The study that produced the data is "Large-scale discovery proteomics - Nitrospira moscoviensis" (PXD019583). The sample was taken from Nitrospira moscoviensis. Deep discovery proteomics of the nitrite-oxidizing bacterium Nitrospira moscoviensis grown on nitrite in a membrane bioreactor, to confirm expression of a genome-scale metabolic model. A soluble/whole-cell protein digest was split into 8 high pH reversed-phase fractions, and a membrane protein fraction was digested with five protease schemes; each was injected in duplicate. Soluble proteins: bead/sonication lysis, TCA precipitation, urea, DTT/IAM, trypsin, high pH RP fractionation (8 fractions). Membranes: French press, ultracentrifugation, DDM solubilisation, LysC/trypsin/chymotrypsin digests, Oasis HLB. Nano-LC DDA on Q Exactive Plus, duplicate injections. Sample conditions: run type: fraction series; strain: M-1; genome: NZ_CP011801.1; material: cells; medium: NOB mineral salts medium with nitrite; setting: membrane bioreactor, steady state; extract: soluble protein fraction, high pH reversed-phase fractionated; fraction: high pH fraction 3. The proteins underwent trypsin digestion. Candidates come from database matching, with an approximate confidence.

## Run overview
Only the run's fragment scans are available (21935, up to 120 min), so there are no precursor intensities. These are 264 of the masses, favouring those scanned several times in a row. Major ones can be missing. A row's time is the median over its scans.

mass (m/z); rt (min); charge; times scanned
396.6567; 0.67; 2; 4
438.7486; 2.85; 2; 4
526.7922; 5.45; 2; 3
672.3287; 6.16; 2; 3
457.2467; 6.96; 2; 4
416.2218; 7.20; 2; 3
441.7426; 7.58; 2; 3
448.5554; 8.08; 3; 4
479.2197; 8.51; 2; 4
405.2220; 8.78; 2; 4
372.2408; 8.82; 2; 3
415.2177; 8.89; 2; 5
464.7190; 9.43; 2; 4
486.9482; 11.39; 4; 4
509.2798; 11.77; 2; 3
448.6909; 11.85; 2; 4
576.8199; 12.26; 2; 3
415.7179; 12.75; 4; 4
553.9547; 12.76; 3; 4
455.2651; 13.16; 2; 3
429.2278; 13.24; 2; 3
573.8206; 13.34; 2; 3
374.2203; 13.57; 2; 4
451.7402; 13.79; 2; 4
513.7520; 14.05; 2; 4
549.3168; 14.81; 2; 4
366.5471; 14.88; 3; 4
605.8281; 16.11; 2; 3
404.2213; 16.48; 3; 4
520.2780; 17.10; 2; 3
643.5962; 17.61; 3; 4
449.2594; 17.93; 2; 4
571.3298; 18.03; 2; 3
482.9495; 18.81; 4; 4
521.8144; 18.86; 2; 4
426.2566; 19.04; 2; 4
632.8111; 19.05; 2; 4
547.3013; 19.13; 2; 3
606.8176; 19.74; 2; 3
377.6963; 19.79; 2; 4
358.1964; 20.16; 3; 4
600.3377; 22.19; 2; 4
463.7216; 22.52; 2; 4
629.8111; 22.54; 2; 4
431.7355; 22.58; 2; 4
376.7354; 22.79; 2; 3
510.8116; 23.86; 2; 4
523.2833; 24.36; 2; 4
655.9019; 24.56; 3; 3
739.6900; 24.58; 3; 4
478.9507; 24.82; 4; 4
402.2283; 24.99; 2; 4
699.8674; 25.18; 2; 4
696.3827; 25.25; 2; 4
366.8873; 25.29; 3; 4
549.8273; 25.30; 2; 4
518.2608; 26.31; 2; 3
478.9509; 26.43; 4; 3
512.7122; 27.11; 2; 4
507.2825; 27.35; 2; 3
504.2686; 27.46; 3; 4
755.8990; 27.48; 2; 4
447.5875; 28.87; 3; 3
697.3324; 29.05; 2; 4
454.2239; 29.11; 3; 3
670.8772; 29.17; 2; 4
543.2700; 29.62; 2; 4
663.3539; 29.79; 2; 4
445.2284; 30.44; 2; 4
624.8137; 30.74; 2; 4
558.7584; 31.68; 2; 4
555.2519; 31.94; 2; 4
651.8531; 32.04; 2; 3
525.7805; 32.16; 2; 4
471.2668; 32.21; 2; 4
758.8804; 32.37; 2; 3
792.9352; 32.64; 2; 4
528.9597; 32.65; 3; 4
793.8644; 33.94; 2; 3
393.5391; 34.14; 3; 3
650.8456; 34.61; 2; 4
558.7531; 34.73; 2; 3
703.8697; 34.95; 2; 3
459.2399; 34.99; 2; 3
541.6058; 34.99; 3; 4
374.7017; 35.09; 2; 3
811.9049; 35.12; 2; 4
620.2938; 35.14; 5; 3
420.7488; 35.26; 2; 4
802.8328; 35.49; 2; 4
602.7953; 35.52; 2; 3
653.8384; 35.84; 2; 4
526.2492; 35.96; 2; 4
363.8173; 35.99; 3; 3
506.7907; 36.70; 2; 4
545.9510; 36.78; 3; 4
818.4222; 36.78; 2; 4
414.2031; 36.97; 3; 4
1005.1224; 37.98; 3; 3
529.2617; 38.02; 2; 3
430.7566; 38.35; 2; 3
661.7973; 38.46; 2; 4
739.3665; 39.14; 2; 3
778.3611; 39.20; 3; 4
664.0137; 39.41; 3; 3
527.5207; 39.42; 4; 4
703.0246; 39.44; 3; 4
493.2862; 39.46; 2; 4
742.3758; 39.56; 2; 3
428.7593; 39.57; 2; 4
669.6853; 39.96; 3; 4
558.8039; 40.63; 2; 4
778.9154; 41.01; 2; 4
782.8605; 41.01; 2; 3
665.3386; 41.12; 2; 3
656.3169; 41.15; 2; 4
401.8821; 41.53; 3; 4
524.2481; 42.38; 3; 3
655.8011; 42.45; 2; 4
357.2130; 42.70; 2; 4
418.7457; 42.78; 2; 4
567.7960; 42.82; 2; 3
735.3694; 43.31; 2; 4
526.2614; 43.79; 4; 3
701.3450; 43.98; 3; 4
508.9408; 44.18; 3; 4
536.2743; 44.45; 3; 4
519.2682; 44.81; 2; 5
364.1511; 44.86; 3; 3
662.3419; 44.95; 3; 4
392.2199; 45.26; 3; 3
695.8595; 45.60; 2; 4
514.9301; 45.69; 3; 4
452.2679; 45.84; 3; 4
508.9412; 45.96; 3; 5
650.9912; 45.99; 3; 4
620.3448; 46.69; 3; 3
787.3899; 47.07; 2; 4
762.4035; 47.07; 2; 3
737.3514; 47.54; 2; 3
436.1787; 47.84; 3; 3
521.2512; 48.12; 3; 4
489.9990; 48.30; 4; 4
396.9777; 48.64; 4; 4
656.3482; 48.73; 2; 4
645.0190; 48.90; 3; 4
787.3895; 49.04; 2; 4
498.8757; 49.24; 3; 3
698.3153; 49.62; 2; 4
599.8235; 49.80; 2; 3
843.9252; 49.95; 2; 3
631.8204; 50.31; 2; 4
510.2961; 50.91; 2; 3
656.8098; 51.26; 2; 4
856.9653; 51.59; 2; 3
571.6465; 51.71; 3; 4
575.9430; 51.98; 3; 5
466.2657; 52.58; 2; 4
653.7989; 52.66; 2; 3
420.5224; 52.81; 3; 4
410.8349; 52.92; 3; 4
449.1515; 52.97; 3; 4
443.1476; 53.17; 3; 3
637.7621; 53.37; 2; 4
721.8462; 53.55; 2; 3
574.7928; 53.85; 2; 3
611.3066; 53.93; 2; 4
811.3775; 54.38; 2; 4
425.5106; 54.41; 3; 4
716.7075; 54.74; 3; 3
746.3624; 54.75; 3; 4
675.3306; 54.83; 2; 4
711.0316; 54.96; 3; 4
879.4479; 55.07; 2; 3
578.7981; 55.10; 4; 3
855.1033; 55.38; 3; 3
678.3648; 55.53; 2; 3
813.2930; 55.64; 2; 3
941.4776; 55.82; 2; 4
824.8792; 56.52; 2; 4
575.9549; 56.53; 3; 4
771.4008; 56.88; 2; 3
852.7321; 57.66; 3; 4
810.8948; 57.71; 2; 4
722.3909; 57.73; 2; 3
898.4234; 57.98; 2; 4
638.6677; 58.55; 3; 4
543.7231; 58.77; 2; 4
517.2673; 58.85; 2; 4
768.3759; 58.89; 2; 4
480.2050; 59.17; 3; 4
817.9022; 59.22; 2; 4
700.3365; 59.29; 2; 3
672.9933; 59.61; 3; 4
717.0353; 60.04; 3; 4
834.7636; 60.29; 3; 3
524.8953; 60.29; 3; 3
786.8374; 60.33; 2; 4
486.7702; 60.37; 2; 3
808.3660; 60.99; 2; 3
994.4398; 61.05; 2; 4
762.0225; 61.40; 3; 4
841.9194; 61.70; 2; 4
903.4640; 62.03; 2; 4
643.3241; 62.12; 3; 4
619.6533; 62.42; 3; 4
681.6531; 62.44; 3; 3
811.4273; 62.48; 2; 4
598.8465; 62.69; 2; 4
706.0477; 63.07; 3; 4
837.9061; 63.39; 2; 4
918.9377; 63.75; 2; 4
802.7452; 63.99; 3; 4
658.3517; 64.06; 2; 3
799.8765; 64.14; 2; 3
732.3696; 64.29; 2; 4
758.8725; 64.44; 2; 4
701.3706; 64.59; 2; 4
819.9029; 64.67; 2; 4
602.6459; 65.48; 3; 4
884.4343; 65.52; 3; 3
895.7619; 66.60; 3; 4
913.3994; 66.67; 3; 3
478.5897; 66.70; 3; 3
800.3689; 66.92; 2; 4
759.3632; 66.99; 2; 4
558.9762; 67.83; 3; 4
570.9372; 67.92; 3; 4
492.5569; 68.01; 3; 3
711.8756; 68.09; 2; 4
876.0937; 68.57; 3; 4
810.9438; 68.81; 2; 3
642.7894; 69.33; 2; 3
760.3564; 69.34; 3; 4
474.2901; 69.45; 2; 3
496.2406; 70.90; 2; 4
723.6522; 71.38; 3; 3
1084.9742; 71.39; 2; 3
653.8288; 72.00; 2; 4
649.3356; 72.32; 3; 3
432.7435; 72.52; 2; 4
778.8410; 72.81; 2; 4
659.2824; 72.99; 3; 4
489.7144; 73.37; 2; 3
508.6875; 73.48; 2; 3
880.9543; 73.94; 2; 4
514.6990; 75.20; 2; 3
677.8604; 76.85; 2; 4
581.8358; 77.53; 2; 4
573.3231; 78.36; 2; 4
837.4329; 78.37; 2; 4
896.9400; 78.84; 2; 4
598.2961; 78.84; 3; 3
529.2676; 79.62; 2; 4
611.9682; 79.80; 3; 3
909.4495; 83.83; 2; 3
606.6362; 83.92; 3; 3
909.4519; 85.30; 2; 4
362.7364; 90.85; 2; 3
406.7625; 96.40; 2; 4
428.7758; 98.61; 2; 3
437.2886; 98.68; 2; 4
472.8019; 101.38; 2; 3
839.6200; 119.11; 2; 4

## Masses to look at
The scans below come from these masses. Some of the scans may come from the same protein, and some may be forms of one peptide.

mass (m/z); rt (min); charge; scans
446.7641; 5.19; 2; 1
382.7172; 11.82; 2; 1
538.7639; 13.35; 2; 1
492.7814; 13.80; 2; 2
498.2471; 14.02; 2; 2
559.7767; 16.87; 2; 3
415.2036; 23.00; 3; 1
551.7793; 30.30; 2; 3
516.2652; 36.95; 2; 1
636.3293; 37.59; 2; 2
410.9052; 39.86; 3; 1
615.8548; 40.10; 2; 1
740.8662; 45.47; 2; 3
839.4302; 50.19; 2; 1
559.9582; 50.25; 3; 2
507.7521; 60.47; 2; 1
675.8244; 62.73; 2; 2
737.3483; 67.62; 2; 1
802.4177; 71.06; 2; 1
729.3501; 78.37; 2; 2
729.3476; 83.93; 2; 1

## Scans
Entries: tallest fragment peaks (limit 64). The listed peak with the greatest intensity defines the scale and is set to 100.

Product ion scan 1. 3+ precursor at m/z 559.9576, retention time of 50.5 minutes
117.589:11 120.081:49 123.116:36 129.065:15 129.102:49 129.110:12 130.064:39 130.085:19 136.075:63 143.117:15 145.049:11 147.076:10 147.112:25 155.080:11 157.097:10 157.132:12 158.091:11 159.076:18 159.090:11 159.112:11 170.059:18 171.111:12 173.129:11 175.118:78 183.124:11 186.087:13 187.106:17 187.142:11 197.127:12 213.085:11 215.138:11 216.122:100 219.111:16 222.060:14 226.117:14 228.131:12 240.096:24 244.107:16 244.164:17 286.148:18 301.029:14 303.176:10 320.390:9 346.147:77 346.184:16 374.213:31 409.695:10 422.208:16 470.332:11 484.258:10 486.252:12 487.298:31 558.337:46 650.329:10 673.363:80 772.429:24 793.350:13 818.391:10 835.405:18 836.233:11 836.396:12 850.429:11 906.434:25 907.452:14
Match: GQVHLDQGAVDALAQR, 99%
Fragment matches:
| m/z | ion |
|---|---|
| 175.118 | y1 |
| 303.176 | y2 |
| 374.213 | y3 |
| 487.298 | y4 |
| 558.337 | y5 |
| 673.363 | y6 |
| 772.429 | y7 |
| 186.087 | b2 |
| 422.208 | b4 |
| 650.329 | b6 |
| 835.405 | b8 |
| 906.434 | b9 |
| 286.148 | y2-NH3 |
| 409.695 | b8-NH3 2+ |
| 158.091 | a2 |
| 228.131 | internal GAV |

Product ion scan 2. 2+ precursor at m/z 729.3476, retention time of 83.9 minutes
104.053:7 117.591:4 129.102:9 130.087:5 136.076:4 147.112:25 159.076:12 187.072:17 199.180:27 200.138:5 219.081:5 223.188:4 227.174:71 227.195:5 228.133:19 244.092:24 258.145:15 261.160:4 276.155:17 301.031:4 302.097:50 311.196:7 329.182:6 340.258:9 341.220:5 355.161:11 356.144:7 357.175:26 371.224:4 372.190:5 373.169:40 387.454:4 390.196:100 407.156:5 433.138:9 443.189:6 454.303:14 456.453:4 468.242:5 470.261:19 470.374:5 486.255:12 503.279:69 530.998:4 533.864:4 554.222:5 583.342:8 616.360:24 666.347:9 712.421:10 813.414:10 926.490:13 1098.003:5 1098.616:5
Match: DADMVIFYN(deam)QIK, 75%; DADMVIFYNQ(deam)IK, 20%
Fragment matches (top candidate):
| m/z | ion |
|---|---|
| 147.112 | y1 |
| 503.279 | y4 |
| 666.347 | y5 |
| 813.414 | y6 |
| 926.490 | y7 |
| 187.072 | b2 |
| 302.097 | b3 |
| 433.138 | b4 |
| 129.102 | y1-H2O |
| 130.087 | y1-NH3 |
| 371.224 | y3-NH3 |
| 486.255 | y4-NH3 |
| 159.076 | a2 |
| 357.175 | internal N(deam)QI |
| 407.156 | internal YN(deam)Q |
| 554.222 | internal FYN(deam)Q |
| 104.053 | imm M |
| 136.076 | imm Y |

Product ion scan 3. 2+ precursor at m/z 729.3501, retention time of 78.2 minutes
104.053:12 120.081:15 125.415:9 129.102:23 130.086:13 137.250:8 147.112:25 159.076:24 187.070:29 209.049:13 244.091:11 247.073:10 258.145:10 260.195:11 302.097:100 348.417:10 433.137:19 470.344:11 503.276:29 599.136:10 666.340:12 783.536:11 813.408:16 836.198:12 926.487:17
Match: DADMVIFYN(deam)QIK, 75%; DADMVIFYNQ(deam)IK, 25%
Fragment matches (top candidate):
| m/z | ion |
|---|---|
| 147.112 | y1 |
| 260.195 | y2 |
| 503.276 | y4 |
| 666.340 | y5 |
| 813.408 | y6 |
| 926.487 | y7 |
| 187.070 | b2 |
| 302.097 | b3 |
| 433.137 | b4 |
| 129.102 | y1-H2O |
| 130.086 | y1-NH3 |
| 159.076 | a2 |
| 244.091 | internal N(deam)Q |
| 247.073 | internal DM |
| 104.053 | imm M |
| 120.081 | imm F |

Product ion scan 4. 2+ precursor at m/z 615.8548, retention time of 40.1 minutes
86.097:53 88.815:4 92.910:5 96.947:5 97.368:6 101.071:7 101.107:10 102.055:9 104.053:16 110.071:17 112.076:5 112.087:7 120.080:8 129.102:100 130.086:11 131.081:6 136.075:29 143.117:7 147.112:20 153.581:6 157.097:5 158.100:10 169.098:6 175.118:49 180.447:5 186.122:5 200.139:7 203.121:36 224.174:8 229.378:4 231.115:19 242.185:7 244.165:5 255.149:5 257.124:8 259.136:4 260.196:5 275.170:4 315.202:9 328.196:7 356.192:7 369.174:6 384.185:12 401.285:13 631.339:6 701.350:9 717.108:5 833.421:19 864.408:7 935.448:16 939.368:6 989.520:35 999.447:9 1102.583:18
Match: KLGVTESDLIR, 90%
Fragment matches:
| m/z | ion |
|---|---|
| 175.118 | y1 |
| 401.285 | y3 |
| 989.520 | y9 |
| 242.185 | b2 |
| 224.174 | b2-H2O |
| 101.107 | a1 |
| 86.097 | imm L/I |
| 102.055 | imm E |
| 112.087 | imm R-NH3 |

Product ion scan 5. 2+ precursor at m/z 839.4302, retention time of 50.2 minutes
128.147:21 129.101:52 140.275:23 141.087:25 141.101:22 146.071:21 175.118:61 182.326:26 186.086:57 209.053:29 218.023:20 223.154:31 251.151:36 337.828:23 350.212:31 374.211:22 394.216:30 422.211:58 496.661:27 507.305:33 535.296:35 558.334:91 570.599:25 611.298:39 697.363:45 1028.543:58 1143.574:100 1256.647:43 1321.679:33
The same neutral mass as scan 1, at another charge and at about the same time. Shared peaks include that scan's b2, b4, y1, y3 and y5.
Match: GQVHLDQGAVDALAQR, 99%
Fragment matches:
| m/z | ion |
|---|---|
| 175.118 | y1 |
| 374.211 | y3 |
| 558.334 | y5 |
| 1028.543 | y10 |
| 1143.574 | y11 |
| 1256.647 | y12 |
| 697.363 | y13 2+ |
| 186.086 | b2 |
| 422.211 | b4 |
| 535.296 | b5 |
| 394.216 | a4 |
| 507.305 | a5 |
| 223.154 | internal HL-CO |
| 251.151 | internal HL |

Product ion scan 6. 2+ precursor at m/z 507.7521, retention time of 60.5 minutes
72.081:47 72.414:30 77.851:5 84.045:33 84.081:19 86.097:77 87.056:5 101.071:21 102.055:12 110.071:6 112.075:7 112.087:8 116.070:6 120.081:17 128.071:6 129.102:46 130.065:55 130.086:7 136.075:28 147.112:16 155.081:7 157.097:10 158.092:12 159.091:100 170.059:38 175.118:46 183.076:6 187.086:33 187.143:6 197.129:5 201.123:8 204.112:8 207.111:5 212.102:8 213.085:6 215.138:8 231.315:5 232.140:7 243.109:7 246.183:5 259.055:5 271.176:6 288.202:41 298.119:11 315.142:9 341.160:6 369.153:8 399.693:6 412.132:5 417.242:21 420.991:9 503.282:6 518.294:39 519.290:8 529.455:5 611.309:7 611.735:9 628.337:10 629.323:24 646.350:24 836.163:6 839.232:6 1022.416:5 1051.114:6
Match: (pyro)-QAWQTELR, 99%
Fragment matches:
| m/z | ion |
|---|---|
| 175.118 | y1 |
| 288.202 | y2 |
| 417.242 | y3 |
| 518.294 | y4 |
| 646.350 | y5 |
| 183.076 | b2 |
| 369.153 | b3 |
| 158.092 | y1-NH3 |
| 271.176 | y2-NH3 |
| 628.337 | y5-H2O |
| 629.323 | y5-NH3 |
| 84.045 | a1 |
| 155.081 | a2 |
| 341.160 | a3 |
| 315.142 | internal WQ |
| 86.097 | imm L/I |
| 101.071 | imm Q |
| 102.055 | imm E |
| 112.087 | imm R-NH3 |
| 159.091 | imm W |

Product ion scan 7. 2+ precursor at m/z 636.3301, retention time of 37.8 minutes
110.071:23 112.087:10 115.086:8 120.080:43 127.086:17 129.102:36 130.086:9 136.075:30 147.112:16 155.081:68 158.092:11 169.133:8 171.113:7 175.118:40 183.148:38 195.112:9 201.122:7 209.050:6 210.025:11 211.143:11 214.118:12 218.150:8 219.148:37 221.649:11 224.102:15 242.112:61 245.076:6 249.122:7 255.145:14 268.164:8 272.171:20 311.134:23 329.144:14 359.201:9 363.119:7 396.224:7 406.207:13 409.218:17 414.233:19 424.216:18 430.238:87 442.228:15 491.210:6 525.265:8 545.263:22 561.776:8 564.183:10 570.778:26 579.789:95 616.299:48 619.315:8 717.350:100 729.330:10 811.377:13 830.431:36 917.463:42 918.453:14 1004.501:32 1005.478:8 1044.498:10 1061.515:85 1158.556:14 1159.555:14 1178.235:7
Match: IPGSSLTADASPR, 99%
Fragment matches:
| m/z | ion |
|---|---|
| 175.118 | y1 |
| 272.171 | y2 |
| 359.201 | y3 |
| 430.238 | y4 |
| 545.263 | y5 |
| 616.299 | y6 |
| 717.350 | y7 |
| 830.431 | y8 |
| 917.463 | y9 |
| 1004.501 | y10 |
| 1061.515 | y11 |
| 579.789 | y12 2+ |
| 211.143 | b2 |
| 268.164 | b3 |
| 442.228 | b5 |
| 158.092 | y1-NH3 |
| 255.145 | y2-NH3 |
| 1044.498 | y11-NH3 |
| 570.778 | y12-H2O 2+ |
| 424.216 | b5-H2O |
| 183.148 | a2 |
| 414.233 | a5 |
| 127.086 | internal PG-CO |
| 155.081 | internal PG |
| 201.122 | internal SL |
| 224.102 | internal PGS-H2O |
| 242.112 | internal PGS |
| 329.144 | internal PGSS |
| 112.087 | imm R-NH3 |

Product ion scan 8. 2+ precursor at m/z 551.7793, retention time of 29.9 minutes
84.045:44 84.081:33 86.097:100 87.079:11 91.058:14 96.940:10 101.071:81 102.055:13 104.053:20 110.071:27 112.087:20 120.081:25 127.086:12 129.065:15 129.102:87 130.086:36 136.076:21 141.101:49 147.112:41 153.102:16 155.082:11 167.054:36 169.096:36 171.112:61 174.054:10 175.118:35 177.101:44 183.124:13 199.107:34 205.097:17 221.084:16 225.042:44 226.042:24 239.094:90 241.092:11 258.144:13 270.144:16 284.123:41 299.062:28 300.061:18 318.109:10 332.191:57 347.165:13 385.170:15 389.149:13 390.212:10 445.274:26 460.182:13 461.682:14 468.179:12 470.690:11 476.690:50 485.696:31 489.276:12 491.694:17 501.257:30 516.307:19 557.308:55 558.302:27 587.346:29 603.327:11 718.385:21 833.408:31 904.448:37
Match: TPADMAAIGQK, 99%
Fragment matches:
| m/z | ion |
|---|---|
| 147.112 | y1 |
| 332.191 | y3 |
| 445.274 | y4 |
| 516.307 | y5 |
| 587.346 | y6 |
| 718.385 | y7 |
| 833.408 | y8 |
| 904.448 | y9 |
| 501.257 | y10 2+ |
| 199.107 | b2 |
| 270.144 | b3 |
| 385.170 | b4 |
| 129.102 | y1-H2O |
| 130.086 | y1-NH3 |
| 258.144 | y2-NH3 |
| 171.112 | a2 |
| 284.123 | internal PAD |
| 318.109 | internal ADM |
| 389.149 | internal ADMA |
| 84.045 | imm Q-NH3 |
| 84.081 | imm K-NH3 |
| 86.097 | imm L/I |
| 101.071 | imm Q |
| 104.053 | imm M |

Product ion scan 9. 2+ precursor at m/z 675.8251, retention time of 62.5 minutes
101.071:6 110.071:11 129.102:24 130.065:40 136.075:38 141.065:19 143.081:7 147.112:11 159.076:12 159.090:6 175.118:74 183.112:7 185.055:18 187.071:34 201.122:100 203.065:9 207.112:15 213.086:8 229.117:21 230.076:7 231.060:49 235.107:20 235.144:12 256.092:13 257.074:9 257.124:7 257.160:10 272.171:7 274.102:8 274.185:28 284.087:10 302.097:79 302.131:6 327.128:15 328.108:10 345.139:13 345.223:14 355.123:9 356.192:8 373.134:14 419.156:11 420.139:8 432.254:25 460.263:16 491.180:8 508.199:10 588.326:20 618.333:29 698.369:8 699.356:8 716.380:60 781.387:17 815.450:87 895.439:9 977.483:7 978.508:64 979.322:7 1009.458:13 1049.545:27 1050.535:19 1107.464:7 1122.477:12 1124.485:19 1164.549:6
Match: AN(deam)DAYVQQWVR, 99%
Fragment matches:
| m/z | ion |
|---|---|
| 175.118 | y1 |
| 274.185 | y2 |
| 460.263 | y3 |
| 588.326 | y4 |
| 716.380 | y5 |
| 815.450 | y6 |
| 978.508 | y7 |
| 1049.545 | y8 |
| 187.071 | b2 |
| 302.097 | b3 |
| 373.134 | b4 |
| 257.160 | y2-NH3 |
| 699.356 | y5-NH3 |
| 284.087 | b3-H2O |
| 355.123 | b4-H2O |
| 159.076 | a2 |
| 274.102 | a3 |
| 345.139 | a4 |
| 203.065 | internal N(deam)D-CO |
| 207.112 | internal AY-CO |
| 231.060 | internal N(deam)D |
| 235.107 | internal AY |
| 257.124 | internal QQ |
| 356.192 | internal VQQ |
| 101.071 | imm Q |
| 136.075 | imm Y |
| 159.090 | imm W |

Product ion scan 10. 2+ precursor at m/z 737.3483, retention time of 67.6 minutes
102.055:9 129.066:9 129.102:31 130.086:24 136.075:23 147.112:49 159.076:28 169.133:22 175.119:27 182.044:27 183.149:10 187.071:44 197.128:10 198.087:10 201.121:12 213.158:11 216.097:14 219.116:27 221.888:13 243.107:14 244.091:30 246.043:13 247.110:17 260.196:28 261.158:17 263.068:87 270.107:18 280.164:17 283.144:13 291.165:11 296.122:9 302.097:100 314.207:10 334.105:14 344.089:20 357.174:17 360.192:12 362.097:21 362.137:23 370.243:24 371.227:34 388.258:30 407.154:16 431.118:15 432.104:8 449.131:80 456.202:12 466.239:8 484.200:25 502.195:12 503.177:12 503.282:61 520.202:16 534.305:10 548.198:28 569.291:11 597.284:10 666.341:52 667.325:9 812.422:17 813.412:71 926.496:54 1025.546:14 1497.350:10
Match: DADM(ox)VIFYN(deam)QIK, 99%
Fragment matches:
| m/z | ion |
|---|---|
| 147.112 | y1 |
| 260.196 | y2 |
| 388.258 | y3 |
| 503.282 | y4 |
| 666.341 | y5 |
| 813.412 | y6 |
| 926.496 | y7 |
| 187.071 | b2 |
| 302.097 | b3 |
| 449.131 | b4 |
| 548.198 | b5 |
| 129.102 | y1-H2O |
| 130.086 | y1-NH3 |
| 370.243 | y3-H2O |
| 371.227 | y3-NH3 |
| 431.118 | b4-H2O |
| 484.200 | b5-CH4SO |
| 597.284 | b6-CH4SO |
| 159.076 | a2 |
| 520.202 | a5 |
| 213.158 | internal VI |
| 216.097 | internal N(deam)Q-CO |
| 219.116 | internal M(ox)V-CO |
| 244.091 | internal N(deam)Q |
| 247.110 | internal M(ox)V |
| 261.158 | internal IF |
| 263.068 | internal DM(ox) |
| 334.105 | internal ADM(ox) |
| 357.174 | internal N(deam)QI |
| 360.192 | internal M(ox)VI |
| 362.137 | internal DM(ox)V |
| 407.154 | internal YN(deam)Q |
| 136.075 | imm Y |

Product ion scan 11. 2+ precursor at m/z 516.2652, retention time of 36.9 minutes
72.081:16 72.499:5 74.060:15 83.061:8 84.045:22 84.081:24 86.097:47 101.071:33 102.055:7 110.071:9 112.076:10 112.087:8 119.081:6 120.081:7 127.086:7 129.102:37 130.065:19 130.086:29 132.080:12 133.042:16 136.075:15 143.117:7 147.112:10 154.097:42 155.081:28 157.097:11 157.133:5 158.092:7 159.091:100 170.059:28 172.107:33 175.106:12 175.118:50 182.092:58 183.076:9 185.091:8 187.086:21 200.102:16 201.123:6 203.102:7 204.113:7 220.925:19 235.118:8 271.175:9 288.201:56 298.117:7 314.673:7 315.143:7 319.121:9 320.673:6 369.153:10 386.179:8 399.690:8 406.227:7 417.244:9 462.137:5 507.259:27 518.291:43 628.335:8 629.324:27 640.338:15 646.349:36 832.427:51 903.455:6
Against scan 6, this peptide measures about 17.03 Da heavier. The peaks in common include scan 6's y1, y2, y3, y4 and y5. Shifted by that mass: that scan's b2 to 200.102, b3 to 386.179.
Match: QAWQTELR, 99%
Fragment matches:
| m/z | ion |
|---|---|
| 175.118 | y1 |
| 288.201 | y2 |
| 417.244 | y3 |
| 518.291 | y4 |
| 646.349 | y5 |
| 832.427 | y6 |
| 903.455 | y7 |
| 200.102 | b2 |
| 386.179 | b3 |
| 158.092 | y1-NH3 |
| 271.175 | y2-NH3 |
| 628.335 | y5-H2O |
| 629.324 | y5-NH3 |
| 314.673 | y5-H2O 2+ |
| 182.092 | b2-H2O |
| 183.076 | b2-NH3 |
| 369.153 | b3-NH3 |
| 101.071 | a1 |
| 172.107 | a2 |
| 507.259 | precursor-H2O 2+ |
| 315.143 | internal WQ |
| 74.060 | imm T |
| 84.045 | imm E-H2O |
| 86.097 | imm L/I |
| 102.055 | imm E |
| 112.087 | imm R-NH3 |
| 159.091 | imm W |

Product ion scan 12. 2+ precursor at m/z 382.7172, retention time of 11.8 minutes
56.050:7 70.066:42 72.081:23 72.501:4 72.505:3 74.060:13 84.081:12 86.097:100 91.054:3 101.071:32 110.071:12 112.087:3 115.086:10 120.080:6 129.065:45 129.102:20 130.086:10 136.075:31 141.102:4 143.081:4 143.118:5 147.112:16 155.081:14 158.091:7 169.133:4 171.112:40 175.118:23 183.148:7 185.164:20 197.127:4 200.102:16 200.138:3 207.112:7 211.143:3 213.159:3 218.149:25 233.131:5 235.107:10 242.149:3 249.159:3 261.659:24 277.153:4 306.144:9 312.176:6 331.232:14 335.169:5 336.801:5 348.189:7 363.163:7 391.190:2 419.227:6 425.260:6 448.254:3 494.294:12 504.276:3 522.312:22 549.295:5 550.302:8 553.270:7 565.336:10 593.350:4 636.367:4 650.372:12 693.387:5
Match: AGAAYLAK, 99%
Fragment matches:
| m/z | ion |
|---|---|
| 147.112 | y1 |
| 218.149 | y2 |
| 331.232 | y3 |
| 494.294 | y4 |
| 565.336 | y5 |
| 636.367 | y6 |
| 693.387 | y7 |
| 129.065 | b2 |
| 200.102 | b3 |
| 129.102 | y1-H2O |
| 130.086 | y1-NH3 |
| 200.138 | y2-H2O |
| 101.071 | a2 |
| 115.086 | internal AA-CO |
| 143.081 | internal AA |
| 207.112 | internal AY-CO |
| 235.107 | internal AY |
| 249.159 | internal YL-CO |
| 277.153 | internal YL |
| 306.144 | internal AAY |
| 348.189 | internal AYL |
| 363.163 | internal GAAY |
| 419.227 | internal AAYL |
| 84.081 | imm K-NH3 |
| 86.097 | imm L/I |
| 136.075 | imm Y |
Probably co-isolated: LGAPLHR (2+), giving b2 171.112, y1 175.118, b3 242.149, y2 312.176, y3 425.260, y4 522.312, y5 593.350, y6 650.372

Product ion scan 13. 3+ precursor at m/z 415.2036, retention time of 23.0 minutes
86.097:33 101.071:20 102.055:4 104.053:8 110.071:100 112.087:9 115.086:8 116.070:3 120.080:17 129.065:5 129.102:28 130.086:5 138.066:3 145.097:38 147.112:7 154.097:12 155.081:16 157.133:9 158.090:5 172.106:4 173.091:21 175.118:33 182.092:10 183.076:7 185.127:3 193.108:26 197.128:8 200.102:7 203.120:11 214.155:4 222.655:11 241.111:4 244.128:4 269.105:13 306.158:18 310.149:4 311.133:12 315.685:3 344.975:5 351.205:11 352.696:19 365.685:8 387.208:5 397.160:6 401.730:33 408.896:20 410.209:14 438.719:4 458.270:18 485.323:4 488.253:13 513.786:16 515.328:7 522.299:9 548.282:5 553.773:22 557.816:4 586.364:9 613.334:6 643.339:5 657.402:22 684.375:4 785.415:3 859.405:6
Match: HMVGN(deam)RIEMR, 99%
Fragment matches:
| m/z | ion |
|---|---|
| 175.118 | y1 |
| 306.158 | y2 |
| 548.282 | y4 |
| 352.696 | y5 2+ |
| 410.209 | y6 2+ |
| 438.719 | y7 2+ |
| 488.253 | y8 2+ |
| 553.773 | y9 2+ |
| 269.105 | b2 |
| 158.090 | y1-NH3 |
| 859.405 | y7-NH3 |
| 241.111 | a2 |
| 86.097 | imm L/I |
| 102.055 | imm E |
| 104.053 | imm M |
| 110.071 | imm H |
| 112.087 | imm R-NH3 |

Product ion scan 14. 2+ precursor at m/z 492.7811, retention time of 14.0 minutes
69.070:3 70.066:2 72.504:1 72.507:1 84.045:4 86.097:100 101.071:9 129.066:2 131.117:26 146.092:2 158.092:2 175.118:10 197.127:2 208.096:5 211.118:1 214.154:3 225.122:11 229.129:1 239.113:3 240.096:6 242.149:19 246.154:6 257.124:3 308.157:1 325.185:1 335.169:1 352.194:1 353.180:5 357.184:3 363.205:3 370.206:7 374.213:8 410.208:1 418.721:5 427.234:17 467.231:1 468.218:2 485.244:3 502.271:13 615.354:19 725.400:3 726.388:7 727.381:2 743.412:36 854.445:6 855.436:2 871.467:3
Match: IQQLQQAR, 99%
Fragment matches:
| m/z | ion |
|---|---|
| 175.118 | y1 |
| 246.154 | y2 |
| 374.213 | y3 |
| 502.271 | y4 |
| 615.354 | y5 |
| 743.412 | y6 |
| 871.467 | y7 |
| 242.149 | b2 |
| 370.206 | b3 |
| 158.092 | y1-NH3 |
| 229.129 | y2-NH3 |
| 357.184 | y3-NH3 |
| 485.244 | y4-NH3 |
| 726.388 | y6-NH3 |
| 854.445 | y7-NH3 |
| 225.122 | b2-NH3 |
| 352.194 | b3-H2O |
| 353.180 | b3-NH3 |
| 214.154 | a2 |
| 257.124 | internal QQ |
| 84.045 | imm Q-NH3 |
| 86.097 | imm L/I |
| 101.071 | imm Q |

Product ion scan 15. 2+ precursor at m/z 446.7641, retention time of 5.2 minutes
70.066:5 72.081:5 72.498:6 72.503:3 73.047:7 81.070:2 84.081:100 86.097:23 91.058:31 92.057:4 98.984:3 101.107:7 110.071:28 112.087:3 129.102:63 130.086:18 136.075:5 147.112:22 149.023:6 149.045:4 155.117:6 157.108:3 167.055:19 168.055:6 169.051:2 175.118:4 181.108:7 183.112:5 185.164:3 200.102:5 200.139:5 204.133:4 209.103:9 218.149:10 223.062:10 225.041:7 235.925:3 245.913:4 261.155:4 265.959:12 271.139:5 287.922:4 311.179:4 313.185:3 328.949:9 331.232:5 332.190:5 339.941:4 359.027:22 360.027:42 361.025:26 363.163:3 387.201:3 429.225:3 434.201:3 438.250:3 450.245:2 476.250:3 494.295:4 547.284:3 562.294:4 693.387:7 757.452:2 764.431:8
Compared with scan 12, this peptide measures about 128.09 Da heavier. Recurring here: that scan's y1, y2, y3, y4 and y7.
Match: KAGAAYLAK, 99%
Fragment matches:
| m/z | ion |
|---|---|
| 147.112 | y1 |
| 218.149 | y2 |
| 331.232 | y3 |
| 494.295 | y4 |
| 693.387 | y7 |
| 764.431 | y8 |
| 200.139 | b2 |
| 562.294 | b6 |
| 129.102 | y1-H2O |
| 130.086 | y1-NH3 |
| 183.112 | b2-NH3 |
| 101.107 | a1 |
| 438.250 | precursor-NH3 2+ |
| 84.081 | imm K-NH3 |
| 86.097 | imm L/I |
| 136.075 | imm Y |

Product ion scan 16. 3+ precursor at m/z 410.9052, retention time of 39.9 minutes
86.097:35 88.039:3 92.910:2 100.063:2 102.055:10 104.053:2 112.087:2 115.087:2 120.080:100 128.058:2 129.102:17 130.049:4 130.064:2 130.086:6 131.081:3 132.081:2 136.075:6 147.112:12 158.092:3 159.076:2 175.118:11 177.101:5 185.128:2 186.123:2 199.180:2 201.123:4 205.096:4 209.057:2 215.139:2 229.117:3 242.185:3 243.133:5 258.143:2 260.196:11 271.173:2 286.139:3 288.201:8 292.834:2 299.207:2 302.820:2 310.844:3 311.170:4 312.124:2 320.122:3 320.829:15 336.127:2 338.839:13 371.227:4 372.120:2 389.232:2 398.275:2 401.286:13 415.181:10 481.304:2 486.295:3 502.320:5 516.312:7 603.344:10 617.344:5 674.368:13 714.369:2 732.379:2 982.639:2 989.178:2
The same neutral mass as scan 4, at another charge and at about the same time. Shared peaks include that scan's b2, y1 and y3.
Match: KLGVTESDLIR, 99%
Fragment matches:
| m/z | ion |
|---|---|
| 175.118 | y1 |
| 288.201 | y2 |
| 401.286 | y3 |
| 516.312 | y4 |
| 603.344 | y5 |
| 732.379 | y6 |
| 242.185 | b2 |
| 299.207 | b3 |
| 398.275 | b4 |
| 158.092 | y1-NH3 |
| 271.173 | y2-NH3 |
| 714.369 | y6-H2O |
| 258.143 | internal GVT |
| 371.227 | internal LGVT |
| 86.097 | imm L/I |
| 88.039 | imm D |
| 102.055 | imm E |
| 112.087 | imm R-NH3 |

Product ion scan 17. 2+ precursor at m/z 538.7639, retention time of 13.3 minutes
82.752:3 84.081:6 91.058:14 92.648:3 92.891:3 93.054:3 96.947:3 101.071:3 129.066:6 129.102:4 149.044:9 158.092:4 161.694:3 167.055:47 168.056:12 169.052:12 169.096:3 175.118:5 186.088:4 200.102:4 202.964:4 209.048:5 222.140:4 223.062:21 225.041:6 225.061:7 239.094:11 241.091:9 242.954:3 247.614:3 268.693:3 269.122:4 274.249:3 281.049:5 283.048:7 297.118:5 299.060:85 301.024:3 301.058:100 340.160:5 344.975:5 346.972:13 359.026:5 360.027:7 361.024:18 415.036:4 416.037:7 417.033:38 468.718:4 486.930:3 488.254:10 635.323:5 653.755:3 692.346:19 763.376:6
Match: AGANAGFGQQR, 90%
Fragment matches:
| m/z | ion |
|---|---|
| 175.118 | y1 |
| 488.254 | y4 |
| 635.323 | y5 |
| 692.346 | y6 |
| 763.376 | y7 |
| 129.066 | b2 |
| 200.102 | b3 |
| 158.092 | y1-NH3 |
| 297.118 | b4-NH3 |
| 101.071 | a2 |

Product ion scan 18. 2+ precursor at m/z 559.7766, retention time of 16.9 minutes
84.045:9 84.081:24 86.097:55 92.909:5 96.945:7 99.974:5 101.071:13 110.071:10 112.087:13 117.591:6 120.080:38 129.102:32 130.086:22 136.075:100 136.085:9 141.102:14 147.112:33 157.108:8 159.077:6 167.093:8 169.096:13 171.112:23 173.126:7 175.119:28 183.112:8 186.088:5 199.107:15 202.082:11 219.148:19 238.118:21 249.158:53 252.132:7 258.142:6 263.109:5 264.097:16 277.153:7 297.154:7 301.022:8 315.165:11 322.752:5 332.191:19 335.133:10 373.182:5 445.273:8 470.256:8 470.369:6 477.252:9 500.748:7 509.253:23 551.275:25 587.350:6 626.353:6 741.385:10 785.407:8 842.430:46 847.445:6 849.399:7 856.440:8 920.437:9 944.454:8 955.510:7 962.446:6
Relative to scan 8, this peptide measures about 15.99 Da heavier. Shared peaks include that scan's b2, y1, y3, y4 and y6. Moved by the same mass, divided by the ion's charge: scan 8's y8 to 849.399, y9 to 920.437, y10 2+ to 509.253.
Match: TPADM(ox)AAIGQK, 99%
Fragment matches:
| m/z | ion |
|---|---|
| 147.112 | y1 |
| 332.191 | y3 |
| 445.273 | y4 |
| 587.350 | y6 |
| 849.399 | y8 |
| 920.437 | y9 |
| 509.253 | y10 2+ |
| 199.107 | b2 |
| 129.102 | y1-H2O |
| 130.086 | y1-NH3 |
| 258.142 | y2-NH3 |
| 315.165 | y3-NH3 |
| 785.407 | y8-CH4SO |
| 477.252 | y10-CH4SO 2+ |
| 500.748 | y10-NH3 2+ |
| 252.132 | b3-H2O |
| 171.112 | a2 |
| 84.045 | imm Q-NH3 |
| 84.081 | imm K-NH3 |
| 86.097 | imm L/I |
| 101.071 | imm Q |

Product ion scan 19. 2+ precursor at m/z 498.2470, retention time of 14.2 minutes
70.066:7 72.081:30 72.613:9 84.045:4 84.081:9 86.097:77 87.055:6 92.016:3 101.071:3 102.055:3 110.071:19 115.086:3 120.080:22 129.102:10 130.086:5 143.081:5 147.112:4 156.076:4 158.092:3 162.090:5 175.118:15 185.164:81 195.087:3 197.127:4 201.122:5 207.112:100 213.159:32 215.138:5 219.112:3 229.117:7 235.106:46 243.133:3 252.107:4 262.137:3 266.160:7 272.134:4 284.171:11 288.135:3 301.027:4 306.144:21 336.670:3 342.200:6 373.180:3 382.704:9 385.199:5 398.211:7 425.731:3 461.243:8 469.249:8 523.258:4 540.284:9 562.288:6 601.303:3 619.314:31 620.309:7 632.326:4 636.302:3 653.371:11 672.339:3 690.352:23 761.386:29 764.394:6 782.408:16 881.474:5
Match: SFAAGTATNR, 99%
Fragment matches:
| m/z | ion |
|---|---|
| 175.118 | y1 |
| 461.243 | y4 |
| 562.288 | y5 |
| 619.314 | y6 |
| 690.352 | y7 |
| 761.386 | y8 |
| 235.106 | b2 |
| 306.144 | b3 |
| 158.092 | y1-NH3 |
| 272.134 | y2-NH3 |
| 373.180 | y3-NH3 |
| 601.303 | y6-H2O |
| 672.339 | y7-H2O |
| 336.670 | y7-H2O 2+ |
| 288.135 | b3-H2O |
| 207.112 | a2 |
| 115.086 | internal AA-CO |
| 143.081 | internal AA |
| 219.112 | internal FA |
| 87.055 | imm N |
| 120.080 | imm F |

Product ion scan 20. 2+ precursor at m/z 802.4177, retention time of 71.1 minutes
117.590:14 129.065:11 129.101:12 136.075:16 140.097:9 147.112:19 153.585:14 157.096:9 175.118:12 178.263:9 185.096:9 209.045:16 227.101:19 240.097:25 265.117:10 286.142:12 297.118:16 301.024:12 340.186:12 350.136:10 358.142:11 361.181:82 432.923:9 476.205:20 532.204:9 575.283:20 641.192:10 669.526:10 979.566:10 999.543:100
Match: VGEYGVPTLIVN(deam)GER, 99%
Fragment matches:
| m/z | ion |
|---|---|
| 175.118 | y1 |
| 361.181 | y3 |
| 476.205 | y4 |
| 575.283 | y5 |
| 999.543 | y9 |
| 157.096 | b2 |
| 286.142 | b3 |
| 129.101 | a2 |
| 350.136 | internal GEY |
| 136.075 | imm Y |

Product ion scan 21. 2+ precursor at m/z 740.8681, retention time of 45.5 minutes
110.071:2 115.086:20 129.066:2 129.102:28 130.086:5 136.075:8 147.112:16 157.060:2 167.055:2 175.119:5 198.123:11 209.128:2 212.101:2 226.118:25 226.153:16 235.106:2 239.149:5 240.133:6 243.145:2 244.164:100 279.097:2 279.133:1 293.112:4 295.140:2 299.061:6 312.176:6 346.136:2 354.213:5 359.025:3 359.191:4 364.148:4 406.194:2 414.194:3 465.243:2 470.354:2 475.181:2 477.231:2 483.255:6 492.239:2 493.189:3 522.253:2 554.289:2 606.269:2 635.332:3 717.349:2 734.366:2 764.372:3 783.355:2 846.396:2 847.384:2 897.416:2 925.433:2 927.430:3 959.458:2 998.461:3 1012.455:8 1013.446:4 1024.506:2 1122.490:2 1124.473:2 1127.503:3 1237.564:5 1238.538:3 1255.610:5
Match: PQKEAYELYDPK, 99%
Fragment matches:
| m/z | ion |
|---|---|
| 147.112 | y1 |
| 244.164 | y2 |
| 359.191 | y3 |
| 522.253 | y4 |
| 635.332 | y5 |
| 764.372 | y6 |
| 927.430 | y7 |
| 998.461 | y8 |
| 1127.503 | y9 |
| 1255.610 | y10 |
| 226.118 | b2 |
| 354.213 | b3 |
| 483.255 | b4 |
| 554.289 | b5 |
| 717.349 | b6 |
| 846.396 | b7 |
| 1237.564 | b10 |
| 129.102 | y1-H2O |
| 130.086 | y1-NH3 |
| 226.153 | y2-H2O |
| 465.243 | b4-H2O |
| 198.123 | a2 |
| 235.106 | internal AY |
| 279.097 | internal YD |
| 293.112 | internal YE |
| 346.136 | internal EAY-H2O |
| 364.148 | internal EAY |
| 406.194 | internal YEL |
| 477.231 | internal AYEL |
| 492.239 | internal KEAY |
| 493.189 | internal EAYE |
| 136.075 | imm Y |

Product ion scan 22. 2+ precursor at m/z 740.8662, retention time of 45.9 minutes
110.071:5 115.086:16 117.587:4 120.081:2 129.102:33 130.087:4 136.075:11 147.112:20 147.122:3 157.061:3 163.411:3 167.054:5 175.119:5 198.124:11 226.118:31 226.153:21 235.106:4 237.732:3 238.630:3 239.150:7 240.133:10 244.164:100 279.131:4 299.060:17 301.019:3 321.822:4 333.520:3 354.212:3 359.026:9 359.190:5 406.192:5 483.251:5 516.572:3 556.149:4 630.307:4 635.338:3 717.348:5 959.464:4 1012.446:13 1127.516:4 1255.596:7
The same precursor as scan 21 and at about the same time. Recurring here: that scan's b4, b6, y1, y2, y3, y5, y9 and y10.
Match: PQKEAYELYDPK, 99%
Fragment matches:
| m/z | ion |
|---|---|
| 147.112 | y1 |
| 244.164 | y2 |
| 359.190 | y3 |
| 635.338 | y5 |
| 1127.516 | y9 |
| 1255.596 | y10 |
| 226.118 | b2 |
| 354.212 | b3 |
| 483.251 | b4 |
| 717.348 | b6 |
| 959.464 | b8 |
| 129.102 | y1-H2O |
| 130.087 | y1-NH3 |
| 226.153 | y2-H2O |
| 198.124 | a2 |
| 235.106 | internal AY |
| 406.192 | internal YEL |
| 136.075 | imm Y |

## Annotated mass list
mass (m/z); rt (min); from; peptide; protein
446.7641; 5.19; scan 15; KAGAAYLAK; fkpA
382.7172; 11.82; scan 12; AGAAYLAK; fkpA
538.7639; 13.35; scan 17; AGANAGFGQQR; Alginate export domain-containing protein (A0A0K2GIM6)
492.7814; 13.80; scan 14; IQQLQQAR; fkpA
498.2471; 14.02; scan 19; SFAAGTATNR; Alginate export domain-containing protein (A0A0K2GIM6)
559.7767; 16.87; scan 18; TPADM(ox)AAIGQK; Putative Cytochrome c (A0A0K2G8I9)
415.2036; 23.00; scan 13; HMVGN(deam)RIEMR; Alginate export domain-containing protein (A0A0K2GIM6)
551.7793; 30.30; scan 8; TPADMAAIGQK; Putative Cytochrome c (A0A0K2G8I9)
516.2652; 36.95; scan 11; QAWQTELR; Predicted DNA-binding protein ribbon-helix-helix domain-containing protein (A0A0K2GES8)
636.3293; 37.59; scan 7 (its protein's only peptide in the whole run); IPGSSLTADASPR; yacG (rests on one peptide)
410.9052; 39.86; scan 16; KLGVTESDLIR; Predicted DNA-binding protein ribbon-helix-helix domain-containing protein (A0A0K2GES8)
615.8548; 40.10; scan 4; KLGVTESDLIR; Predicted DNA-binding protein ribbon-helix-helix domain-containing protein (A0A0K2GES8)
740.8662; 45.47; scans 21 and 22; PQKEAYELYDPK; Alginate export domain-containing protein (A0A0K2GIM6)
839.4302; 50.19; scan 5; GQVHLDQGAVDALAQR; proB
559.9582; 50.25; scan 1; GQVHLDQGAVDALAQR; proB
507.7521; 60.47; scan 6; (pyro)-QAWQTELR; Predicted DNA-binding protein ribbon-helix-helix domain-containing protein (A0A0K2GES8)
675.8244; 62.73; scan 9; AN(deam)DAYVQQWVR; Alginate export domain-containing protein (A0A0K2GIM6)
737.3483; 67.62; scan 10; DADM(ox)VIFYN(deam)QIK; Alginate export domain-containing protein (A0A0K2GIM6)
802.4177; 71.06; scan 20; VGEYGVPTLIVN(deam)GER; proB
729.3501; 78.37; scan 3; DADMVIFYN(deam)QIK (site uncertain); Alginate export domain-containing protein (A0A0K2GIM6)
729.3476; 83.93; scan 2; DADMVIFYN(deam)QIK (site uncertain); Alginate export domain-containing protein (A0A0K2GIM6)

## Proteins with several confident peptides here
- Scans 1, 5 and 20: 2 peptides of Glutamate 5-kinase (proB, A0A0K2G8X7). These scans cover residues 229-243 and 282-297 of its 373 residues.
- Scans 2, 3, 9, 10, 13, 17, 19, 21 and 22: 6 peptides of Alginate export domain-containing protein (NITMOv2_4425, A0A0K2GIM6). These scans cover residues 56-67, 107-116, 122-132, 294-305, 344-353 and 374-384 of its 568 residues.
- Scans 4, 6, 11 and 16: 2 peptides of Predicted DNA-binding protein ribbon-helix-helix domain-containing protein (NITMOv2_3054, A0A0K2GES8). These scans cover residues 25-35 and 53-60 of its 92 residues.
- Scans 12, 14 and 15: 3 peptides of Peptidyl-prolyl cis-trans isomerase (fkpA, A0A0K2GB55). These scans cover residues 82-89 and 99-107 of its 226 residues.